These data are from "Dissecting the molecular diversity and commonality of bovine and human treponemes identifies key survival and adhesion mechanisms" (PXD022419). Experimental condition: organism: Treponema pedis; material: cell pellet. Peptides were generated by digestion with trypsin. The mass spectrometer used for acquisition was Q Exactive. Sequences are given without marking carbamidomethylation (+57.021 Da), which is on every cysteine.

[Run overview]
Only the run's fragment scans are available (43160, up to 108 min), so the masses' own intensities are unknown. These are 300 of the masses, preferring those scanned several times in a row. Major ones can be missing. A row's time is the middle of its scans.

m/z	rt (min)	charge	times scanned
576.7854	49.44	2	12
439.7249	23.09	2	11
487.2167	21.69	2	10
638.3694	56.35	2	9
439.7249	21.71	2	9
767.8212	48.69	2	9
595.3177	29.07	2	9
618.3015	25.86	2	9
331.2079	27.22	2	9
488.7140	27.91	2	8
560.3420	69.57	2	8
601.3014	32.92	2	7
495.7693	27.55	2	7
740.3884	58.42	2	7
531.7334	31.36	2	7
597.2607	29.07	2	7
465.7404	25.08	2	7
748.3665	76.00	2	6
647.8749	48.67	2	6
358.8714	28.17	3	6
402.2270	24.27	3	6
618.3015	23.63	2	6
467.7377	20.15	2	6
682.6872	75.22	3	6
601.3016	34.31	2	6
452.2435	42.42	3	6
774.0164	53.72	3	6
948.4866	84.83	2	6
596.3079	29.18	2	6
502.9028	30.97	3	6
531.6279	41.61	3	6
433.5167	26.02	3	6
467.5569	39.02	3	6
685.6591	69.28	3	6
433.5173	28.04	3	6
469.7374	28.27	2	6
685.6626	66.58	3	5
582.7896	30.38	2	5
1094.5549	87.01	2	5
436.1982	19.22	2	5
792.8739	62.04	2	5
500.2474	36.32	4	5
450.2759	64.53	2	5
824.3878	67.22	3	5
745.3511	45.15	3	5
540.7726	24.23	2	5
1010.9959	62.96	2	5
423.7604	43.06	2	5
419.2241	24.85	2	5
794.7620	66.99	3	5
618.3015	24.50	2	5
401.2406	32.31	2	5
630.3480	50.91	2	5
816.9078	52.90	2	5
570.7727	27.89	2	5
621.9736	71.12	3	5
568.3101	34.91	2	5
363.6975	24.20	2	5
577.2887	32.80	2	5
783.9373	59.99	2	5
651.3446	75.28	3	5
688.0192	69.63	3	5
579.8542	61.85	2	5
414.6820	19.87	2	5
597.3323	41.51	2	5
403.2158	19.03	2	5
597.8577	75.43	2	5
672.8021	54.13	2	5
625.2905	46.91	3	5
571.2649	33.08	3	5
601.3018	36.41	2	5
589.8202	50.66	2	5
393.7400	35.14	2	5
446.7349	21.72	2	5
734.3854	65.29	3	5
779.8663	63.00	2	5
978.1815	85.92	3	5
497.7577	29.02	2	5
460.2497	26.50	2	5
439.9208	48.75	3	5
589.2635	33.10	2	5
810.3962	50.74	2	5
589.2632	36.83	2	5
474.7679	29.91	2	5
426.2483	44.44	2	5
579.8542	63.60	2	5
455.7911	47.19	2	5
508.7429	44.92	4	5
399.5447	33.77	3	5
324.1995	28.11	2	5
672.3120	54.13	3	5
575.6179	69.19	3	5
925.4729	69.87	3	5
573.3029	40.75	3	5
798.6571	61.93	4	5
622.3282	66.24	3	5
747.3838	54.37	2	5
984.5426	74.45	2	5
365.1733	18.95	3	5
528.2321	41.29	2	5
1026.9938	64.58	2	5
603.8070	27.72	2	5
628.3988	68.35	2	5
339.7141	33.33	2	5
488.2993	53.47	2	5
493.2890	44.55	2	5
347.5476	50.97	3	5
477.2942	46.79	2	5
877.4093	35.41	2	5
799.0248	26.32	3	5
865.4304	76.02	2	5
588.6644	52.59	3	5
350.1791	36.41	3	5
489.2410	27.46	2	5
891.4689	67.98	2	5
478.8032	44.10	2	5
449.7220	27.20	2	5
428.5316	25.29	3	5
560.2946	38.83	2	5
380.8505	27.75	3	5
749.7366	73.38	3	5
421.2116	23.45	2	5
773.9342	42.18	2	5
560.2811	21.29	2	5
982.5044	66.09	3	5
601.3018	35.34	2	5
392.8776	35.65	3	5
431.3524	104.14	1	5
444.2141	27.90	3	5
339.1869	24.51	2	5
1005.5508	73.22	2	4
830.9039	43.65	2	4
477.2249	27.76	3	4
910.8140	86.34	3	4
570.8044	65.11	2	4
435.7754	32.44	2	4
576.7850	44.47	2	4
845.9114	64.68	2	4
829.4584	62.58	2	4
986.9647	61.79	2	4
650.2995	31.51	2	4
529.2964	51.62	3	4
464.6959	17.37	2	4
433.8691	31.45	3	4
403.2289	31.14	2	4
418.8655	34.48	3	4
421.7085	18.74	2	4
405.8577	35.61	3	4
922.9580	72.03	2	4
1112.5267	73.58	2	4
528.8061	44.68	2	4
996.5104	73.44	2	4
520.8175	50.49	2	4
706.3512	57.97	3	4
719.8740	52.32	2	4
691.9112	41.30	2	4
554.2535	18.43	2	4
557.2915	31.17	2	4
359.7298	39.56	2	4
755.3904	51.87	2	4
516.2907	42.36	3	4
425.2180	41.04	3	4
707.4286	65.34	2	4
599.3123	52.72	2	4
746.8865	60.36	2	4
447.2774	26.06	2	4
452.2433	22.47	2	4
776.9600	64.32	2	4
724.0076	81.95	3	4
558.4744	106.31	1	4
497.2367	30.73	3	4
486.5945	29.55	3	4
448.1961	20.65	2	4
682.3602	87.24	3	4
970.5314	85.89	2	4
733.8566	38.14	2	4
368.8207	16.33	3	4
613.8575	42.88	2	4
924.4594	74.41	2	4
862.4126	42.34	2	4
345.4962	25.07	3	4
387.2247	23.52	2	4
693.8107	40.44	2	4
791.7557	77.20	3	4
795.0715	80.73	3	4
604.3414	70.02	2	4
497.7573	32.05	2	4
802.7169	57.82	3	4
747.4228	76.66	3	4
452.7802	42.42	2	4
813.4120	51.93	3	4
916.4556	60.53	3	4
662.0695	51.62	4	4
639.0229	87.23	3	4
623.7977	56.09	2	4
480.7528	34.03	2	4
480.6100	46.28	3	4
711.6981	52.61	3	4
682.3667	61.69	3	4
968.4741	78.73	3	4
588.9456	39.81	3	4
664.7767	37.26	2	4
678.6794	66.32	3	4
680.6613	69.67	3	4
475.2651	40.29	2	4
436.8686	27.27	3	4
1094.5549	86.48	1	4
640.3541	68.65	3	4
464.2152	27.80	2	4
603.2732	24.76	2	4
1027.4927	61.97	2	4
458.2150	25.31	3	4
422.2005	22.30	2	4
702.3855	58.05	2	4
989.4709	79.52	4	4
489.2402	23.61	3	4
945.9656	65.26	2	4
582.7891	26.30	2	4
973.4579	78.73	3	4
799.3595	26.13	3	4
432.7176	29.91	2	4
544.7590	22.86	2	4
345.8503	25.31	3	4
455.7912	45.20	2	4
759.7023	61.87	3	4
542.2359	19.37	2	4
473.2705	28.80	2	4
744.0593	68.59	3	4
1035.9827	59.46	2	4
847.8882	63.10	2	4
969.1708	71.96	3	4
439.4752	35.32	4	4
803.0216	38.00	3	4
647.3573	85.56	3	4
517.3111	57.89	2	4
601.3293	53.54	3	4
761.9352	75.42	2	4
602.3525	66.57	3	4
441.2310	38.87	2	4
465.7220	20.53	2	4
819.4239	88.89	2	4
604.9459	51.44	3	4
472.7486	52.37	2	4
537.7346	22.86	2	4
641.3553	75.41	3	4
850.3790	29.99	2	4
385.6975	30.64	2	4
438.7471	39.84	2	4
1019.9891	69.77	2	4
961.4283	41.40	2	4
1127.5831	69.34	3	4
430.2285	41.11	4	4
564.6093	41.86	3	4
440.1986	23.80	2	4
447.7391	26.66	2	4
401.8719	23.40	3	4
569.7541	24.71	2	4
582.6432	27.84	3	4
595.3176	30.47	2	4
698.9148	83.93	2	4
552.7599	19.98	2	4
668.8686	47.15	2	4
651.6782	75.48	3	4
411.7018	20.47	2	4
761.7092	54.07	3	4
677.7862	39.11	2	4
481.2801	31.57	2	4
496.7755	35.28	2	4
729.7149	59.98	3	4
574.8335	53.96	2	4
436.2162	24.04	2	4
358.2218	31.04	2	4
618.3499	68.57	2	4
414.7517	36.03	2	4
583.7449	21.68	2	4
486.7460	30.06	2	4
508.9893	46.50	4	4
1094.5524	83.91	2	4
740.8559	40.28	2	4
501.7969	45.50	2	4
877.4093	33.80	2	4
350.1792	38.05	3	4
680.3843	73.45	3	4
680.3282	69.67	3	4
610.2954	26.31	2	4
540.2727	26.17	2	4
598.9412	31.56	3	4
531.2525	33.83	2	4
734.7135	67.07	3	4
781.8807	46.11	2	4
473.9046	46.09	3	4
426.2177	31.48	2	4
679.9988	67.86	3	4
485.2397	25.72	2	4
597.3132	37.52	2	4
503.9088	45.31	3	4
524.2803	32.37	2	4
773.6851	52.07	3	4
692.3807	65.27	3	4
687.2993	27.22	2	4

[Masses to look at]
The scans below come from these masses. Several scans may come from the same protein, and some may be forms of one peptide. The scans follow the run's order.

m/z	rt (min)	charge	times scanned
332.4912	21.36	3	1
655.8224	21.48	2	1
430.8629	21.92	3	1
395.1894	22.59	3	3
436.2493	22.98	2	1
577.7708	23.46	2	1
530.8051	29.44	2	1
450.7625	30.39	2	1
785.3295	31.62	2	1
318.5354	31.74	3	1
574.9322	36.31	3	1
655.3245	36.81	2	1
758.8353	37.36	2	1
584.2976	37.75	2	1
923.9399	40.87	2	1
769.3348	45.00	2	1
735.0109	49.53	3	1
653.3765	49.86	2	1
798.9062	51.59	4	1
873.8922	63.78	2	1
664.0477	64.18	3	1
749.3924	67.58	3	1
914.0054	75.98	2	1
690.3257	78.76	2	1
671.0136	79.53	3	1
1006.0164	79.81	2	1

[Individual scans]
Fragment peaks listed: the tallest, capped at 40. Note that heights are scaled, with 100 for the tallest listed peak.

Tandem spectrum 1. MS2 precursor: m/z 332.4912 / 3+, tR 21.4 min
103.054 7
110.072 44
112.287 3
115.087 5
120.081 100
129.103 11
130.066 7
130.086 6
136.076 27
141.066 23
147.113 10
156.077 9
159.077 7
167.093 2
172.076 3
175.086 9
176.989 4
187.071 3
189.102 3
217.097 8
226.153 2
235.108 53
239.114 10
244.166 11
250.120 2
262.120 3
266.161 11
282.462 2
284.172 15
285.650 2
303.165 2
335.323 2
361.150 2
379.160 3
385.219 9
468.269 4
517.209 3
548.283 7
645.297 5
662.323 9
Peptide candidates: {"ADFNYTHK": "very high, 99%"}
Protein: Elongation factor G (fusA, A0A0B7GY56, Treponema phagedenis)
Annotated peaks: 110.07 = Imm-H, 120.08 = Imm-F, 129.10 = y1-H2O, 130.09 = y1-NH3, 136.08 = Imm-Y, 147.11 = y1, 159.08 = a2, 187.07 = b2, 239.11 = internal TH, 262.12 = internal FN, 266.16 = y2-H2O, 284.17 = y2, 361.15 = internal NYT-H2O, 379.16 = internal NYT, 385.22 = y3, 548.28 = y4, 645.30 = y5-NH3, 662.32 = y5

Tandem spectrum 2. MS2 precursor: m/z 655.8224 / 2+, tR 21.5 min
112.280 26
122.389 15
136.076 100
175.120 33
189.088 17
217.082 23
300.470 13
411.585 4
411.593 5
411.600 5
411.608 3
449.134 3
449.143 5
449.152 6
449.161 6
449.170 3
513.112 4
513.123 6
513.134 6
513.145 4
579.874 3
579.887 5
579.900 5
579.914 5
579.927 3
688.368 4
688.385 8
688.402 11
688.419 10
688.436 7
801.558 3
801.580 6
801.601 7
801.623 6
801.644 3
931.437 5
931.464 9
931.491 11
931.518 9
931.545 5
Peptide candidates: {"TDYDQSGAIGKR": "high, 90%"}
Protein: a variant or close relative of Glycine--tRNA ligase (glyQS, A0AAE6M5W0, Treponema phagedenis)
Annotated peaks: 136.08 = Imm-Y, 175.12 = y1, 189.09 = a2, 217.08 = b2, 688.40 = y7, 931.49 = y9

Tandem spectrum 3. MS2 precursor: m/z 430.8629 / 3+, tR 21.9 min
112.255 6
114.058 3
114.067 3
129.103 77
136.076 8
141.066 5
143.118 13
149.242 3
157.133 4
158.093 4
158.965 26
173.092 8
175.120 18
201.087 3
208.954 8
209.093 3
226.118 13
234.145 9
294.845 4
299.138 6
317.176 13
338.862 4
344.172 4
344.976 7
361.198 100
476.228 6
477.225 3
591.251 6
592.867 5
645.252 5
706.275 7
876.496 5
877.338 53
Peptide candidates: {"VADKGNDDDWR": "very high, 99%"}
Protein: a variant or close relative of Glycine--tRNA ligase (glyQS, A0AAE6M5W0, Treponema phagedenis)
Annotated peaks: 143.12 = a2, 158.09 = y1-NH3, 175.12 = y1, 344.17 = y2-NH3, 361.20 = y2, 476.23 = y3, 591.25 = y4, 706.28 = y5, 877.34 = y7

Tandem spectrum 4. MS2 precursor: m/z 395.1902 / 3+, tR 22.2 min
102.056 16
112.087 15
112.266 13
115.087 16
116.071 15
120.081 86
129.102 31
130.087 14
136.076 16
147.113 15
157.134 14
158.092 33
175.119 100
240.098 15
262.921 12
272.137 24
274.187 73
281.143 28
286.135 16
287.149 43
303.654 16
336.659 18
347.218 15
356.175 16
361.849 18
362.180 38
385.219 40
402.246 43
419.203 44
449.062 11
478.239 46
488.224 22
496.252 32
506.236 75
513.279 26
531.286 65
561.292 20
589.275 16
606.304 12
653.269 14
Peptide candidates: {"FRDSM[Oxidation]EQVR": "very high, 99%"}
Protein: a variant or close relative of Glycine--tRNA ligase (glyQS, A0AAE6M5W0, Treponema phagedenis)
Annotated peaks: 102.06 = Imm-E, 112.09 = Imm-R-NH3, 120.08 = Imm-F, 158.09 = y1-NH3, 175.12 = y1, 272.14 = internal RD, 274.19 = y2, 287.15 = b2-NH3, 385.22 = y3-NH3, 402.25 = y3, 419.20 = b3, 478.24 = a4, 488.22 = b4-H2O, 506.24 = b4, 513.28 = y4-H2O, 531.29 = y4, 589.28 = b5-CH4SO, 653.27 = b5

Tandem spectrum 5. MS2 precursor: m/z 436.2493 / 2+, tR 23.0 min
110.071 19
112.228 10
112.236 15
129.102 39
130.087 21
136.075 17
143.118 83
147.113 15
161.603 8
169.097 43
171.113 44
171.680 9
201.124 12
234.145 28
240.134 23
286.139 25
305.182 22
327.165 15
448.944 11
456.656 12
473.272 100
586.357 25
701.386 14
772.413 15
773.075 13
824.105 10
Peptide candidates: {"VADIPAASK": "very high, 99%"}
Protein: Permease (TPE_0315, S6A2M7, Treponema pedis)
Annotated peaks: 129.10 = y1-H2O, 130.09 = y1-NH3, 143.12 = a2, 147.11 = y1, 169.10 = internal PA, 171.11 = b2, 234.15 = y2, 240.13 = internal PAA, 286.14 = b3, 305.18 = y3, 327.17 = internal PAAS, 473.27 = y5, 586.36 = y6, 701.39 = y7, 772.41 = y8

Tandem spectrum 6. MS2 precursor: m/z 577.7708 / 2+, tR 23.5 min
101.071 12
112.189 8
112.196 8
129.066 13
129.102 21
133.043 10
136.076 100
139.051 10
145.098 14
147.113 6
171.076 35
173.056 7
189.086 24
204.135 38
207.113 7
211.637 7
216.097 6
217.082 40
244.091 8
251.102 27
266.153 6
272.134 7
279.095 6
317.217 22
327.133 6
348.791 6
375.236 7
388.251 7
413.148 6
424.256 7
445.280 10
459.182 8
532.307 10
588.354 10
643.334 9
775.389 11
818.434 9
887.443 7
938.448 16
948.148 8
Against scan 2, the neutral mass is about 156.10 Da lighter. Shared peaks include that scan's b2. Shifted by that mass: scan 2's y7 to 532.31 (y6 here), y9 to 775.39 (y8 here).
Peptide candidates: {"TDYDQSGAIGK": "very high, 99%"}
Protein: a variant or close relative of Glycine--tRNA ligase (glyQS, A0AAE6M5W0, Treponema phagedenis)
Annotated peaks: 101.07 = Imm-Q, 129.07 = internal GA, 129.10 = y1-H2O, 136.08 = Imm-Y, 147.11 = y1, 189.09 = a2, 204.14 = y2, 216.10 = internal QS, 217.08 = b2, 244.09 = internal DQ, 251.10 = internal DY-CO, 279.10 = internal DY, 317.22 = y3, 388.25 = y4, 445.28 = y5, 532.31 = y6, 643.33 = y7-NH3, 775.39 = y8, 938.45 = y9

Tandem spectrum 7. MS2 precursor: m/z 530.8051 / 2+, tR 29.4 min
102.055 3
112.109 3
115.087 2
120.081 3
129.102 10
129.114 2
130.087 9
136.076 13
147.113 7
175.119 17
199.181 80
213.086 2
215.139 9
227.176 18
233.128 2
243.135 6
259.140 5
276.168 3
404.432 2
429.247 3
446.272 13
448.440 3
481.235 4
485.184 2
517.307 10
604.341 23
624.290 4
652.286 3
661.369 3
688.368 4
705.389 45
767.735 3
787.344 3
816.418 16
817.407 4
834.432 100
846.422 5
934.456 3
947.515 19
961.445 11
Peptide candidates: {"IIETSAGLTR": "very high, 99%"}
Protein: Glycine--tRNA ligase (glyQS, A0AAE6M5W0, Treponema phagedenis)
Annotated peaks: 102.06 = Imm-E, 129.11 = Imm-R, 175.12 = y1, 199.18 = a2, 215.14 = internal LT, 227.18 = b2, 243.14 = internal IE, 259.14 = y2-NH3, 276.17 = y2, 429.25 = y4-NH3, 446.27 = y4, 517.31 = y5, 604.34 = y6, 688.37 = y7-NH3, 705.39 = y7, 816.42 = y8-H2O, 817.41 = y8-NH3, 834.43 = y8, 947.52 = y9

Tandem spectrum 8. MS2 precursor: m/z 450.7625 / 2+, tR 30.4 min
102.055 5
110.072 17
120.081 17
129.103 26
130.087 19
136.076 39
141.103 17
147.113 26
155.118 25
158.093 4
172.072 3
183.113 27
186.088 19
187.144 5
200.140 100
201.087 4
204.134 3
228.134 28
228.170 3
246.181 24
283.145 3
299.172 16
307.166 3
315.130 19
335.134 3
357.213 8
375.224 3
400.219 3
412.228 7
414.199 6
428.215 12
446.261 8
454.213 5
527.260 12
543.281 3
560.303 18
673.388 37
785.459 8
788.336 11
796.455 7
Peptide candidates: {"NIALNLDK": "very low, 25%"}
Protein: Elongation factor G (fusA, A0A0B7GY56, Treponema phagedenis), if the peptide is right
Annotated peaks: 129.10 = y1-H2O, 130.09 = y1-NH3, 147.11 = y1, 200.14 = a2, 228.13 = b2, 299.17 = b3, 357.21 = y3-H2O, 375.22 = y3, 673.39 = y6

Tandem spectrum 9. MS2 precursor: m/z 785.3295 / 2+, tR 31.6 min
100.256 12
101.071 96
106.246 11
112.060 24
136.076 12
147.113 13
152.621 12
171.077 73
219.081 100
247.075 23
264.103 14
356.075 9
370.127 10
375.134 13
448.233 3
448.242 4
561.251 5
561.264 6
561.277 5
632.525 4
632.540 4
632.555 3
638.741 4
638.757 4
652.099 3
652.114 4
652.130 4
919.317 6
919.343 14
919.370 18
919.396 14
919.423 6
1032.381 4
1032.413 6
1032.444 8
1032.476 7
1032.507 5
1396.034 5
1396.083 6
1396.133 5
Peptide candidates: {"DMQYIDQDNGNEK": "very high, 99%"}
Protein: a variant or close relative of Glycine--tRNA ligase (glyQS, A0AAE6M5W0, Treponema phagedenis)
Annotated peaks: 101.07 = Imm-Q, 136.08 = Imm-Y, 147.11 = y1, 219.08 = a2, 247.08 = b2, 375.13 = b3, 561.26 = y5, 919.37 = y8, 1032.44 = y9

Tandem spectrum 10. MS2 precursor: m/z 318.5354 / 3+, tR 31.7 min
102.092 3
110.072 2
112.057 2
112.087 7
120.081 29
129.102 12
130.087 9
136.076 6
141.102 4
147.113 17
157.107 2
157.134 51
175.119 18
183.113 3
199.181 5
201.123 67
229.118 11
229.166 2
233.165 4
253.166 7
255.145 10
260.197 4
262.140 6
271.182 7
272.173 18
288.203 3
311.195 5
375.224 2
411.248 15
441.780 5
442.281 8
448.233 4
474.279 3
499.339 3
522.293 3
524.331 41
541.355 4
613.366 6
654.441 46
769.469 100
Peptide candidates: {"AIDIIRPR": "very high, 99%"}
Protein: NifU family protein (TPE_1102, S5ZZD1, Treponema pedis)
Annotated peaks: 112.09 = Imm-R-NH3, 157.11 = y1-H2O, 157.13 = a2, 175.12 = y1, 201.12 = internal ID-CO, 229.12 = internal ID, 255.15 = y2-NH3, 271.18 = y4 2+, 272.17 = y2, 411.25 = y3-NH3, 441.78 = y7 2+, 524.33 = y4-NH3, 541.36 = y4, 654.44 = y5, 769.47 = y6

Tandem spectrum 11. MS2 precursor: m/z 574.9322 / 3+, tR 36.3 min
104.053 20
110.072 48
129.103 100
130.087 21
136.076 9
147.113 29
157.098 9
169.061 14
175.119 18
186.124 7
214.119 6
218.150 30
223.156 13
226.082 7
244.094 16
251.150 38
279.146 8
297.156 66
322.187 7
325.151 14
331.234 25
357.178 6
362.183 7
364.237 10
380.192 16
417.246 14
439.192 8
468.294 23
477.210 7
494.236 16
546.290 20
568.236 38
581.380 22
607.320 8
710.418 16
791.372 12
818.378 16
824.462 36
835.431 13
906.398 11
Peptide candidates: {"GKDGVGATMDNMELER": "high, 90%"}
Protein: Elongation factor G (fusA, A0A0B7GY56, Treponema phagedenis)
Annotated peaks: 104.05 = Imm-M, 175.12 = y1, 186.12 = b2, 417.25 = y3, 546.29 = y4, 791.37 = y6, 906.40 = y7

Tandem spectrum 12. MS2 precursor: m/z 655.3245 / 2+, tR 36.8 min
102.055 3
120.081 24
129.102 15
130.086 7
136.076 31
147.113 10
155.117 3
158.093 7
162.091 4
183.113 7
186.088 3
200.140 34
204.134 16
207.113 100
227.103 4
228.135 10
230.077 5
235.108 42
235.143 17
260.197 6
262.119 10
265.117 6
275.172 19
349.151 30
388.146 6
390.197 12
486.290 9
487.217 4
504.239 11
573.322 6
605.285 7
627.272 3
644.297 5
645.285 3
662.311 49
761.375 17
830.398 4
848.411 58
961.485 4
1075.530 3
Peptide candidates: {"SFNISVGTNDAGK": "very high, 99%"}
Protein: Permease (TPE_0315, S6A2M7, Treponema pedis)
Annotated peaks: 120.08 = Imm-F, 129.10 = y1-H2O, 130.09 = y1-NH3, 147.11 = y1, 200.14 = internal NI-CO, 204.13 = y2, 207.11 = a2, 228.14 = internal NI, 230.08 = internal ND, 235.11 = b2, 262.12 = internal FN, 275.17 = y3, 349.15 = b3, 388.15 = internal GTND, 390.20 = y4, 487.22 = y5-NH3, 504.24 = y5, 605.29 = y6, 644.30 = y7-H2O, 645.29 = y7-NH3, 662.31 = y7, 761.38 = y8, 830.40 = y9-H2O, 848.41 = y9, 961.49 = y10, 1075.53 = y11

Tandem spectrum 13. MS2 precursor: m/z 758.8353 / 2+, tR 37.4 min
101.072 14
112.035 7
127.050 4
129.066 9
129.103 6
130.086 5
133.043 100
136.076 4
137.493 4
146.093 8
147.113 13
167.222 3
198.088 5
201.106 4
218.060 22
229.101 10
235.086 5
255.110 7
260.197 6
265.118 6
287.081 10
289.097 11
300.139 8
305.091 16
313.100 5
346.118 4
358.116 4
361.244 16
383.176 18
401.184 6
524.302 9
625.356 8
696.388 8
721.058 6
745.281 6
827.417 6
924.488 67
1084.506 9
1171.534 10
Peptide candidates: {"GACGSCPMATYTLK": "very high, 99%"}
Protein: NifU family protein (TPE_1102, S5ZZD1, Treponema pedis)
Annotated peaks: 101.07 = a2, 129.07 = b2, 129.10 = y1-H2O, 130.09 = y1-NH3, 133.04 = Imm-C(cam), 136.08 = Imm-Y, 147.11 = y1, 201.11 = internal PM-CO, 218.06 = internal CG, 229.10 = internal PM, 260.20 = y2, 265.12 = internal TY, 287.08 = internal CGS-H2O, 289.10 = b3, 300.14 = internal PMA, 305.09 = internal CGS, 346.12 = b4, 361.24 = y3, 401.18 = internal PMAT, 524.30 = y4, 625.36 = y5, 696.39 = y6, 827.42 = y7, 924.49 = y8, 1084.51 = y9, 1171.53 = y10

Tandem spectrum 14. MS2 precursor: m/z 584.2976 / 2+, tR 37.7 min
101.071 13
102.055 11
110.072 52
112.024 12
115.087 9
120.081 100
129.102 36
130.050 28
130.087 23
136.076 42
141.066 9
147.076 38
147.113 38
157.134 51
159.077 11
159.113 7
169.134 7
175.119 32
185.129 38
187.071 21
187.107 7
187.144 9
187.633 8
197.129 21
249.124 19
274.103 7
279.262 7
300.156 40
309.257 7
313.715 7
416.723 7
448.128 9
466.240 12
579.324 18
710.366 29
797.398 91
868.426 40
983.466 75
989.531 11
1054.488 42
Peptide candidates: {"LADASMIQYR": "very high, 99%"}
Protein: tRNA uridine 5-carboxymethylaminomethyl modification enzyme MnmG (mnmG, S5ZYV7, Treponema pedis)
Annotated peaks: 101.07 = Imm-Q, 136.08 = Imm-Y, 141.07 = internal AS-H2O, 157.13 = a2, 159.08 = internal AS, 175.12 = y1, 185.13 = b2, 187.07 = internal AD, 274.10 = internal DAS, 300.16 = b3, 466.24 = y3, 579.32 = y4, 710.37 = y5, 797.40 = y6, 868.43 = y7, 983.47 = y8, 1054.49 = y9

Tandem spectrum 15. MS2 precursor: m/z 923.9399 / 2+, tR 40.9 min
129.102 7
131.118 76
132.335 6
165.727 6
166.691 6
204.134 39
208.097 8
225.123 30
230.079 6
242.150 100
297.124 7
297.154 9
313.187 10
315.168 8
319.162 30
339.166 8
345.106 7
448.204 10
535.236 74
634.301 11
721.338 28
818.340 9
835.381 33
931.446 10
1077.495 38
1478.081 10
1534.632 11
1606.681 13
Peptide candidates: {"LQADGGDIELNSVSEDGK": "very high, 99%"}
Protein: NifU family protein (TPE_1102, S5ZZD1, Treponema pedis)
Annotated peaks: 129.10 = y1-H2O, 204.13 = y2, 225.12 = b2-NH3, 230.08 = internal DGG, 242.15 = b2, 297.15 = internal LNS-H2O, 313.19 = b3, 315.17 = internal LNS, 319.16 = y3, 345.11 = internal DGGD, 448.20 = y4, 535.24 = y5, 634.30 = y6, 721.34 = y7, 835.38 = y8, 1077.50 = y10

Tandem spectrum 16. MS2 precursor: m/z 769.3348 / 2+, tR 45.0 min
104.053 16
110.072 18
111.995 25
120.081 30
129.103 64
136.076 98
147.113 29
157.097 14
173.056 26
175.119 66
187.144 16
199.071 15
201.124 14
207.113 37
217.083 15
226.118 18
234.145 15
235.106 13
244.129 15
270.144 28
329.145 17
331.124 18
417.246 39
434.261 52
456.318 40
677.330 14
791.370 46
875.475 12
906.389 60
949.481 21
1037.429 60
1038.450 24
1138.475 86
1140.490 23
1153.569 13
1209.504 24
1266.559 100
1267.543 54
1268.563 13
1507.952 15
Compared with scan 11, the neutral mass is about 185.12 Da lighter. Shared peaks include scan 11's y1, y3, y6 and y7.
Peptide candidates: {"DGVGATMDNMELER": "very high, 99%"}
Protein: Elongation factor G (fusA, A0A0B7GY56, Treponema phagedenis)
Annotated peaks: 104.05 = Imm-M, 129.10 = internal GV-CO, 157.10 = internal GV, 173.06 = b2, 175.12 = y1, 244.13 = a3, 329.15 = b4, 417.25 = y3, 677.33 = y5, 791.37 = y6, 906.39 = y7, 1037.43 = y8, 1138.48 = y9, 1209.50 = y10, 1266.56 = y11

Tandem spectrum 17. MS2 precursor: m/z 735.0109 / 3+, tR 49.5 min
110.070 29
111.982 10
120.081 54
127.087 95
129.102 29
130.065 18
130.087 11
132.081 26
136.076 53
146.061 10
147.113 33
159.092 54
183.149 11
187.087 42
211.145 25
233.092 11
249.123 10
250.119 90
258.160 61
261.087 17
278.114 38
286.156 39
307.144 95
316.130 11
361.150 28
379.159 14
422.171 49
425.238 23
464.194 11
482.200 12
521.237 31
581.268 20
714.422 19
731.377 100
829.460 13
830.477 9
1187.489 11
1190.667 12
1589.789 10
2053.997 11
Peptide candidates: {"VWEASGHVENFTDPLVDCK": "high, 90%"}
Protein: Glycine--tRNA ligase (glyQS, A0AAE6M5W0, Treponema phagedenis)
Annotated peaks: 110.07 = Imm-H, 120.08 = Imm-F, 129.10 = y1-H2O, 130.09 = y1-NH3, 147.11 = y1, 159.09 = Imm-W, 183.15 = internal PL-CO, 211.15 = internal PL, 249.12 = internal FT, 258.16 = a2, 286.16 = b2, 307.14 = y2, 316.13 = internal WE, 422.17 = y3, 425.24 = internal DPLV, 521.24 = y4, 731.38 = y6

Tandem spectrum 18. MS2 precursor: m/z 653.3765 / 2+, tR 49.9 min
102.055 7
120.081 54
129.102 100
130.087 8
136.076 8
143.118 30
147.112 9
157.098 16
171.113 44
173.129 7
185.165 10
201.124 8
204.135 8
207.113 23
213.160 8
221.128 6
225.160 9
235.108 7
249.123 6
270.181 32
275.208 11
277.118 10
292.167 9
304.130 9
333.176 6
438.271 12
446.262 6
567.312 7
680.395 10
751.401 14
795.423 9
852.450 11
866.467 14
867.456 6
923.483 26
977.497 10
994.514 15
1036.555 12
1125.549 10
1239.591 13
Peptide candidates: {"AVVLATGTFLEGK": "very high, 99%"}
Protein: tRNA uridine 5-carboxymethylaminomethyl modification enzyme MnmG (mnmG, S5ZYV7, Treponema pedis)
Annotated peaks: 102.06 = Imm-E, 120.08 = Imm-F, 129.10 = y1-H2O, 130.09 = y1-NH3, 143.12 = a2, 147.11 = y1, 171.11 = b2, 185.17 = internal VL-CO, 204.14 = y2, 213.16 = internal VL, 221.13 = internal TF-CO, 249.12 = internal TF, 270.18 = b3, 333.18 = y3, 446.26 = y4, 751.40 = y7, 852.45 = y8, 923.48 = y9, 1036.56 = y10
Likely interfering peptide: GVISSFENMQADIEYKK/3 at m/z 653.66, with 157.10 = b2, 275.21 = y2, 438.27 = y3, 567.31 = y4, 680.40 = y5, 795.42 = y6, 866.47 = y7, 994.51 = y8

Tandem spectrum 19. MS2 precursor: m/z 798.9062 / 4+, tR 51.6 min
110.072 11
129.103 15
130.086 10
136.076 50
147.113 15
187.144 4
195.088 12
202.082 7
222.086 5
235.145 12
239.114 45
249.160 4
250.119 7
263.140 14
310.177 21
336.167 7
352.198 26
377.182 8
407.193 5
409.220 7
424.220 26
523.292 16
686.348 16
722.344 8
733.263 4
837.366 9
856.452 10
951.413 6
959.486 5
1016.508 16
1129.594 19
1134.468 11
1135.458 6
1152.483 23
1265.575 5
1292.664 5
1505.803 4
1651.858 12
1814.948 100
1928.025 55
Peptide candidates: {"THIGPTDDNSNLIYLRPETAQGIYVNYK": "very high, 99%"}
Protein: a variant or close relative of Glycine--tRNA ligase (glyQS, A0AAE6M5W0, Treponema phagedenis)
Annotated peaks: 110.07 = Imm-H, 129.10 = y1-H2O, 130.09 = y1-NH3, 136.08 = Imm-Y, 147.11 = y1, 202.08 = internal NS, 235.15 = internal YV-CO, 239.11 = b2, 263.14 = internal YV, 310.18 = y2, 352.20 = b3, 377.18 = internal YVN, 407.19 = y3-NH3, 409.22 = b4, 424.22 = y3, 523.29 = y4, 686.35 = y5, 722.34 = b7, 837.37 = b8, 856.45 = y7, 951.41 = b9, 1134.47 = b11-H2O, 1135.46 = b11-NH3, 1152.48 = b11, 1265.58 = b12, 1651.86 = y14, 1814.95 = y15, 1928.03 = y16

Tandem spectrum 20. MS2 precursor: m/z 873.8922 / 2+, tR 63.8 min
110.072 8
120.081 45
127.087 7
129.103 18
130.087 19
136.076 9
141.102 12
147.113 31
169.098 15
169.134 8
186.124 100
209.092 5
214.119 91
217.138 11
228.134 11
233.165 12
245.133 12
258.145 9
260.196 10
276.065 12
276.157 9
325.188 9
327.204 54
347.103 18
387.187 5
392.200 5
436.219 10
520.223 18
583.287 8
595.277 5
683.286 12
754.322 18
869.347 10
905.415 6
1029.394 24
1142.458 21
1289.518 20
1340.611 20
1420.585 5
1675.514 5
Peptide candidates: {"NVLMFICDAYDEEK": "very high, 99%"}
Protein: a variant or close relative of Glycine--tRNA ligase (glyQS, A0AAE6M5W0, Treponema phagedenis)
Annotated peaks: 120.08 = Imm-F, 129.10 = y1-H2O, 130.09 = y1-NH3, 136.08 = Imm-Y, 147.11 = y1, 186.12 = a2, 214.12 = b2, 217.14 = internal LM-CO, 245.13 = internal LM, 258.15 = y2-H2O, 276.07 = internal CD, 276.16 = y2, 327.20 = b3, 347.10 = internal CDA, 387.19 = y3-H2O, 392.20 = internal LMF, 520.22 = y4, 683.29 = y5, 754.32 = y6, 869.35 = y7, 1029.39 = y8, 1142.46 = y9, 1289.52 = y10, 1420.59 = y11

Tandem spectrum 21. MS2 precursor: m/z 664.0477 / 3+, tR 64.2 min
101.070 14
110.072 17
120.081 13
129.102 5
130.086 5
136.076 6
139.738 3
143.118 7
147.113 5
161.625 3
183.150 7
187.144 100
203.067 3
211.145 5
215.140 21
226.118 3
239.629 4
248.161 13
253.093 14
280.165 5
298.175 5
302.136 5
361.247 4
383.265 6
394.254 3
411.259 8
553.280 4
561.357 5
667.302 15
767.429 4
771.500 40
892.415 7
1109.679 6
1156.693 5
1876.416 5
Peptide candidates: {"TLSDVLHDPQIPLSLITK": "high, 90%"}
Protein: tRNA uridine 5-carboxymethylaminomethyl modification enzyme MnmG (mnmG, S5ZYV7, Treponema pedis)
Annotated peaks: 101.07 = Imm-Q, 110.07 = Imm-H, 129.10 = y1-H2O, 130.09 = y1-NH3, 147.11 = y1, 183.15 = internal IP-CO, 187.14 = a2, 203.07 = internal SD, 211.15 = internal IP, 215.14 = b2, 226.12 = internal PQ, 248.16 = y2, 253.09 = internal HD, 280.17 = internal PLS-H2O, 298.18 = internal PLS, 302.14 = internal SDV, 361.25 = y3, 411.26 = internal IPLS, 561.36 = y5, 771.50 = y7, 1109.68 = y10

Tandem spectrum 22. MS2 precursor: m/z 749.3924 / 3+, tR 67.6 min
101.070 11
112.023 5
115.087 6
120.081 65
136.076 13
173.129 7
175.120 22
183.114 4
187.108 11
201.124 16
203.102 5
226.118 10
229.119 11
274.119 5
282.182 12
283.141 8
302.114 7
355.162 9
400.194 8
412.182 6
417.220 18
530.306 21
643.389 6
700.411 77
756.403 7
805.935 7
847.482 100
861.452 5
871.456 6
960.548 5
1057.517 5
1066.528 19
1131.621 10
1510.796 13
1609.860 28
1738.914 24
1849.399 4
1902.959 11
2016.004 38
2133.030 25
Peptide candidates: {"VSIEGPQEFQGNIFGLINQR": "high, 90%"}
Protein: a variant or close relative of Elongation factor G (fusA, A0A0B7GY56, Treponema phagedenis)
Annotated peaks: 101.07 = Imm-Q, 120.08 = Imm-F, 173.13 = internal SI-CO, 175.12 = y1, 183.11 = internal SI-H2O, 187.11 = b2, 201.12 = internal SI, 226.12 = internal PQ, 282.18 = b3-H2O, 283.14 = internal GPQ, 355.16 = internal PQE, 400.19 = y3-NH3, 412.18 = internal EGPQ, 417.22 = y3, 530.31 = y4, 643.39 = y5, 700.41 = y6, 847.48 = y7, 960.55 = y8, 1131.62 = y10

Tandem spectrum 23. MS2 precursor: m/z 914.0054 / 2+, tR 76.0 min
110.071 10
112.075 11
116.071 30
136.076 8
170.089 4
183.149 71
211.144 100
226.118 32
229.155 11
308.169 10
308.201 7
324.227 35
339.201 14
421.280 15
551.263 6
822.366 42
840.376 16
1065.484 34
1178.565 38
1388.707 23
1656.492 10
Peptide candidates: unassigned

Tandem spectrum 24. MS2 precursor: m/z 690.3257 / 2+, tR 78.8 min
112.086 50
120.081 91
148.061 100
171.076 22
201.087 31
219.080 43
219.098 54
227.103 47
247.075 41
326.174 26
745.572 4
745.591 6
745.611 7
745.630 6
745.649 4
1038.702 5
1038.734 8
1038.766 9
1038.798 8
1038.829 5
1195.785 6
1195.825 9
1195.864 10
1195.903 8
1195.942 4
Peptide candidates: {"DMFPEVTEVIAE": "moderate, 75%"}
Protein: NifU family protein (TPE_1102, S5ZZD1, Treponema pedis), if the peptide is right
Annotated peaks: 120.08 = Imm-F, 148.06 = y1, 201.09 = y2-H2O, 219.08 = a2, 219.10 = y2, 227.10 = internal PE, 247.08 = b2, 326.17 = internal PEV

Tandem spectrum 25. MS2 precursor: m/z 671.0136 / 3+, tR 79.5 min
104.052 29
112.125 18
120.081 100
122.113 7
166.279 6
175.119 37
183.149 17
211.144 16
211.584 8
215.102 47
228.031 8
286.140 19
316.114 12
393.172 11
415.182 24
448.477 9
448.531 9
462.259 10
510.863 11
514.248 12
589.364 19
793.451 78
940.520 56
Peptide candidates: {"VDAEVPLSEMFGFSTILR": "high, 90%"}
Protein: a variant or close relative of Elongation factor G (fusA, A0A0B7GY56, Treponema phagedenis)
Annotated peaks: 104.05 = Imm-M, 120.08 = Imm-F, 175.12 = y1, 183.15 = internal PL-CO, 211.14 = internal PL, 215.10 = b2, 286.14 = b3, 316.11 = internal DAE, 393.17 = internal GFST, 415.18 = b4, 462.26 = y8-NH3 2+, 514.25 = b5, 589.36 = y5, 793.45 = y7, 940.52 = y8

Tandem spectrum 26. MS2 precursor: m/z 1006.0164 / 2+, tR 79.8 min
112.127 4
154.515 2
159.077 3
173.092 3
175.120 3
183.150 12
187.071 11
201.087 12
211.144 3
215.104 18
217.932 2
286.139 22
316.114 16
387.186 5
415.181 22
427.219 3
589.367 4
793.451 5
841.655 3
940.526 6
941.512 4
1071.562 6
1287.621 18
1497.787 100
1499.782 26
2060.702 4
The same neutral mass as scan 25, in a different charge state and at about the same time. Shared peaks include scan 25's b2, b3, b4, y1, y5, y7 and y8.
Peptide candidates: {"VDAEVPLSEMFGFSTILR": "very high, 99%"}
Protein: a variant or close relative of Elongation factor G (fusA, A0A0B7GY56, Treponema phagedenis)
Annotated peaks: 159.08 = internal DA-CO, 173.09 = internal AE-CO, 175.12 = y1, 183.15 = internal PL-CO, 187.07 = internal DA, 201.09 = internal AE, 211.14 = internal PL, 215.10 = b2, 286.14 = b3, 316.11 = internal DAE, 387.19 = a4, 415.18 = b4, 427.22 = internal PLSE, 589.37 = y5, 793.45 = y7, 940.53 = y8, 1071.56 = y9, 1287.62 = y11, 1497.79 = y13

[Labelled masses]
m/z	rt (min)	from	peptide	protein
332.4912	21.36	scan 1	ADFNYTHK	fusA
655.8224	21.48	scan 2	TDYDQSGAIGKR	a variant or close relative of glyQS
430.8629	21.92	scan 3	VADKGNDDDWR	a variant or close relative of glyQS
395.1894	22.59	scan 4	FRDSM[Oxidation]EQVR	a variant or close relative of glyQS
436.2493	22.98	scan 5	VADIPAASK	Permease (S6A2M7)
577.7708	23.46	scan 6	TDYDQSGAIGK	a variant or close relative of glyQS
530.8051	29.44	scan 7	IIETSAGLTR	glyQS
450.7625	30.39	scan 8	NIALNLDK (only a guess)	fusA, if the peptide is right
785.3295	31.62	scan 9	DMQYIDQDNGNEK	a variant or close relative of glyQS
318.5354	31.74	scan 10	AIDIIRPR	NifU family protein (S5ZZD1)
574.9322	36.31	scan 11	GKDGVGATMDNMELER	fusA
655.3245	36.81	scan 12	SFNISVGTNDAGK	Permease (S6A2M7)
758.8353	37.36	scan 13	GACGSCPMATYTLK	NifU family protein (S5ZZD1)
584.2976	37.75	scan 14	LADASMIQYR	mnmG
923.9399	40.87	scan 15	LQADGGDIELNSVSEDGK	NifU family protein (S5ZZD1)
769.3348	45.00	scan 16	DGVGATMDNMELER	fusA
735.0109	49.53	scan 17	VWEASGHVENFTDPLVDCK	glyQS
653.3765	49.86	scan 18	AVVLATGTFLEGK	mnmG
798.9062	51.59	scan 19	THIGPTDDNSNLIYLRPETAQGIYVNYK	a variant or close relative of glyQS
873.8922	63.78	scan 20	NVLMFICDAYDEEK	a variant or close relative of glyQS
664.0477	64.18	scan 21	TLSDVLHDPQIPLSLITK	mnmG
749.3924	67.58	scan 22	VSIEGPQEFQGNIFGLINQR	a variant or close relative of fusA
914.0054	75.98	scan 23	unassigned	-
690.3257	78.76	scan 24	DMFPEVTEVIAE (uncertain)	NifU family protein (S5ZZD1), if the peptide is right
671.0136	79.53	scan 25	VDAEVPLSEMFGFSTILR	a variant or close relative of fusA
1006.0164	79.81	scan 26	VDAEVPLSEMFGFSTILR	a variant or close relative of fusA

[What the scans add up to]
- Scans 1, 11, 16, 22, 25 and 26: 5 peptides of Elongation factor G (fusA, A0A0B7GY56, Treponema phagedenis) or of its close relatives. Scan 8 may belong here too.
- Scans 2, 3, 4, 6, 7, 9, 17, 19 and 20: 9 peptides of Glycine--tRNA ligase (glyQS, A0AAE6M5W0, Treponema phagedenis) or of its close relatives.
- Scans 5 and 12: 2 peptides of Permease (TPE_0315, S6A2M7, Treponema pedis). These scans cover residues 87-95 and 128-140 of its 332 residues.
- Scans 10, 13 and 15: 3 peptides of NifU family protein (TPE_1102, S5ZZD1, Treponema pedis). These scans cover residues 10-35 and 42-55 of its 75 residues. Scan 24 may belong here too.
- Scans 14, 18 and 21: 3 peptides of tRNA uridine 5-carboxymethylaminomethyl modification enzyme MnmG (mnmG, S5ZYV7, Treponema pedis). These scans cover residues 73-82, 159-171 and 518-535 of its 631 residues.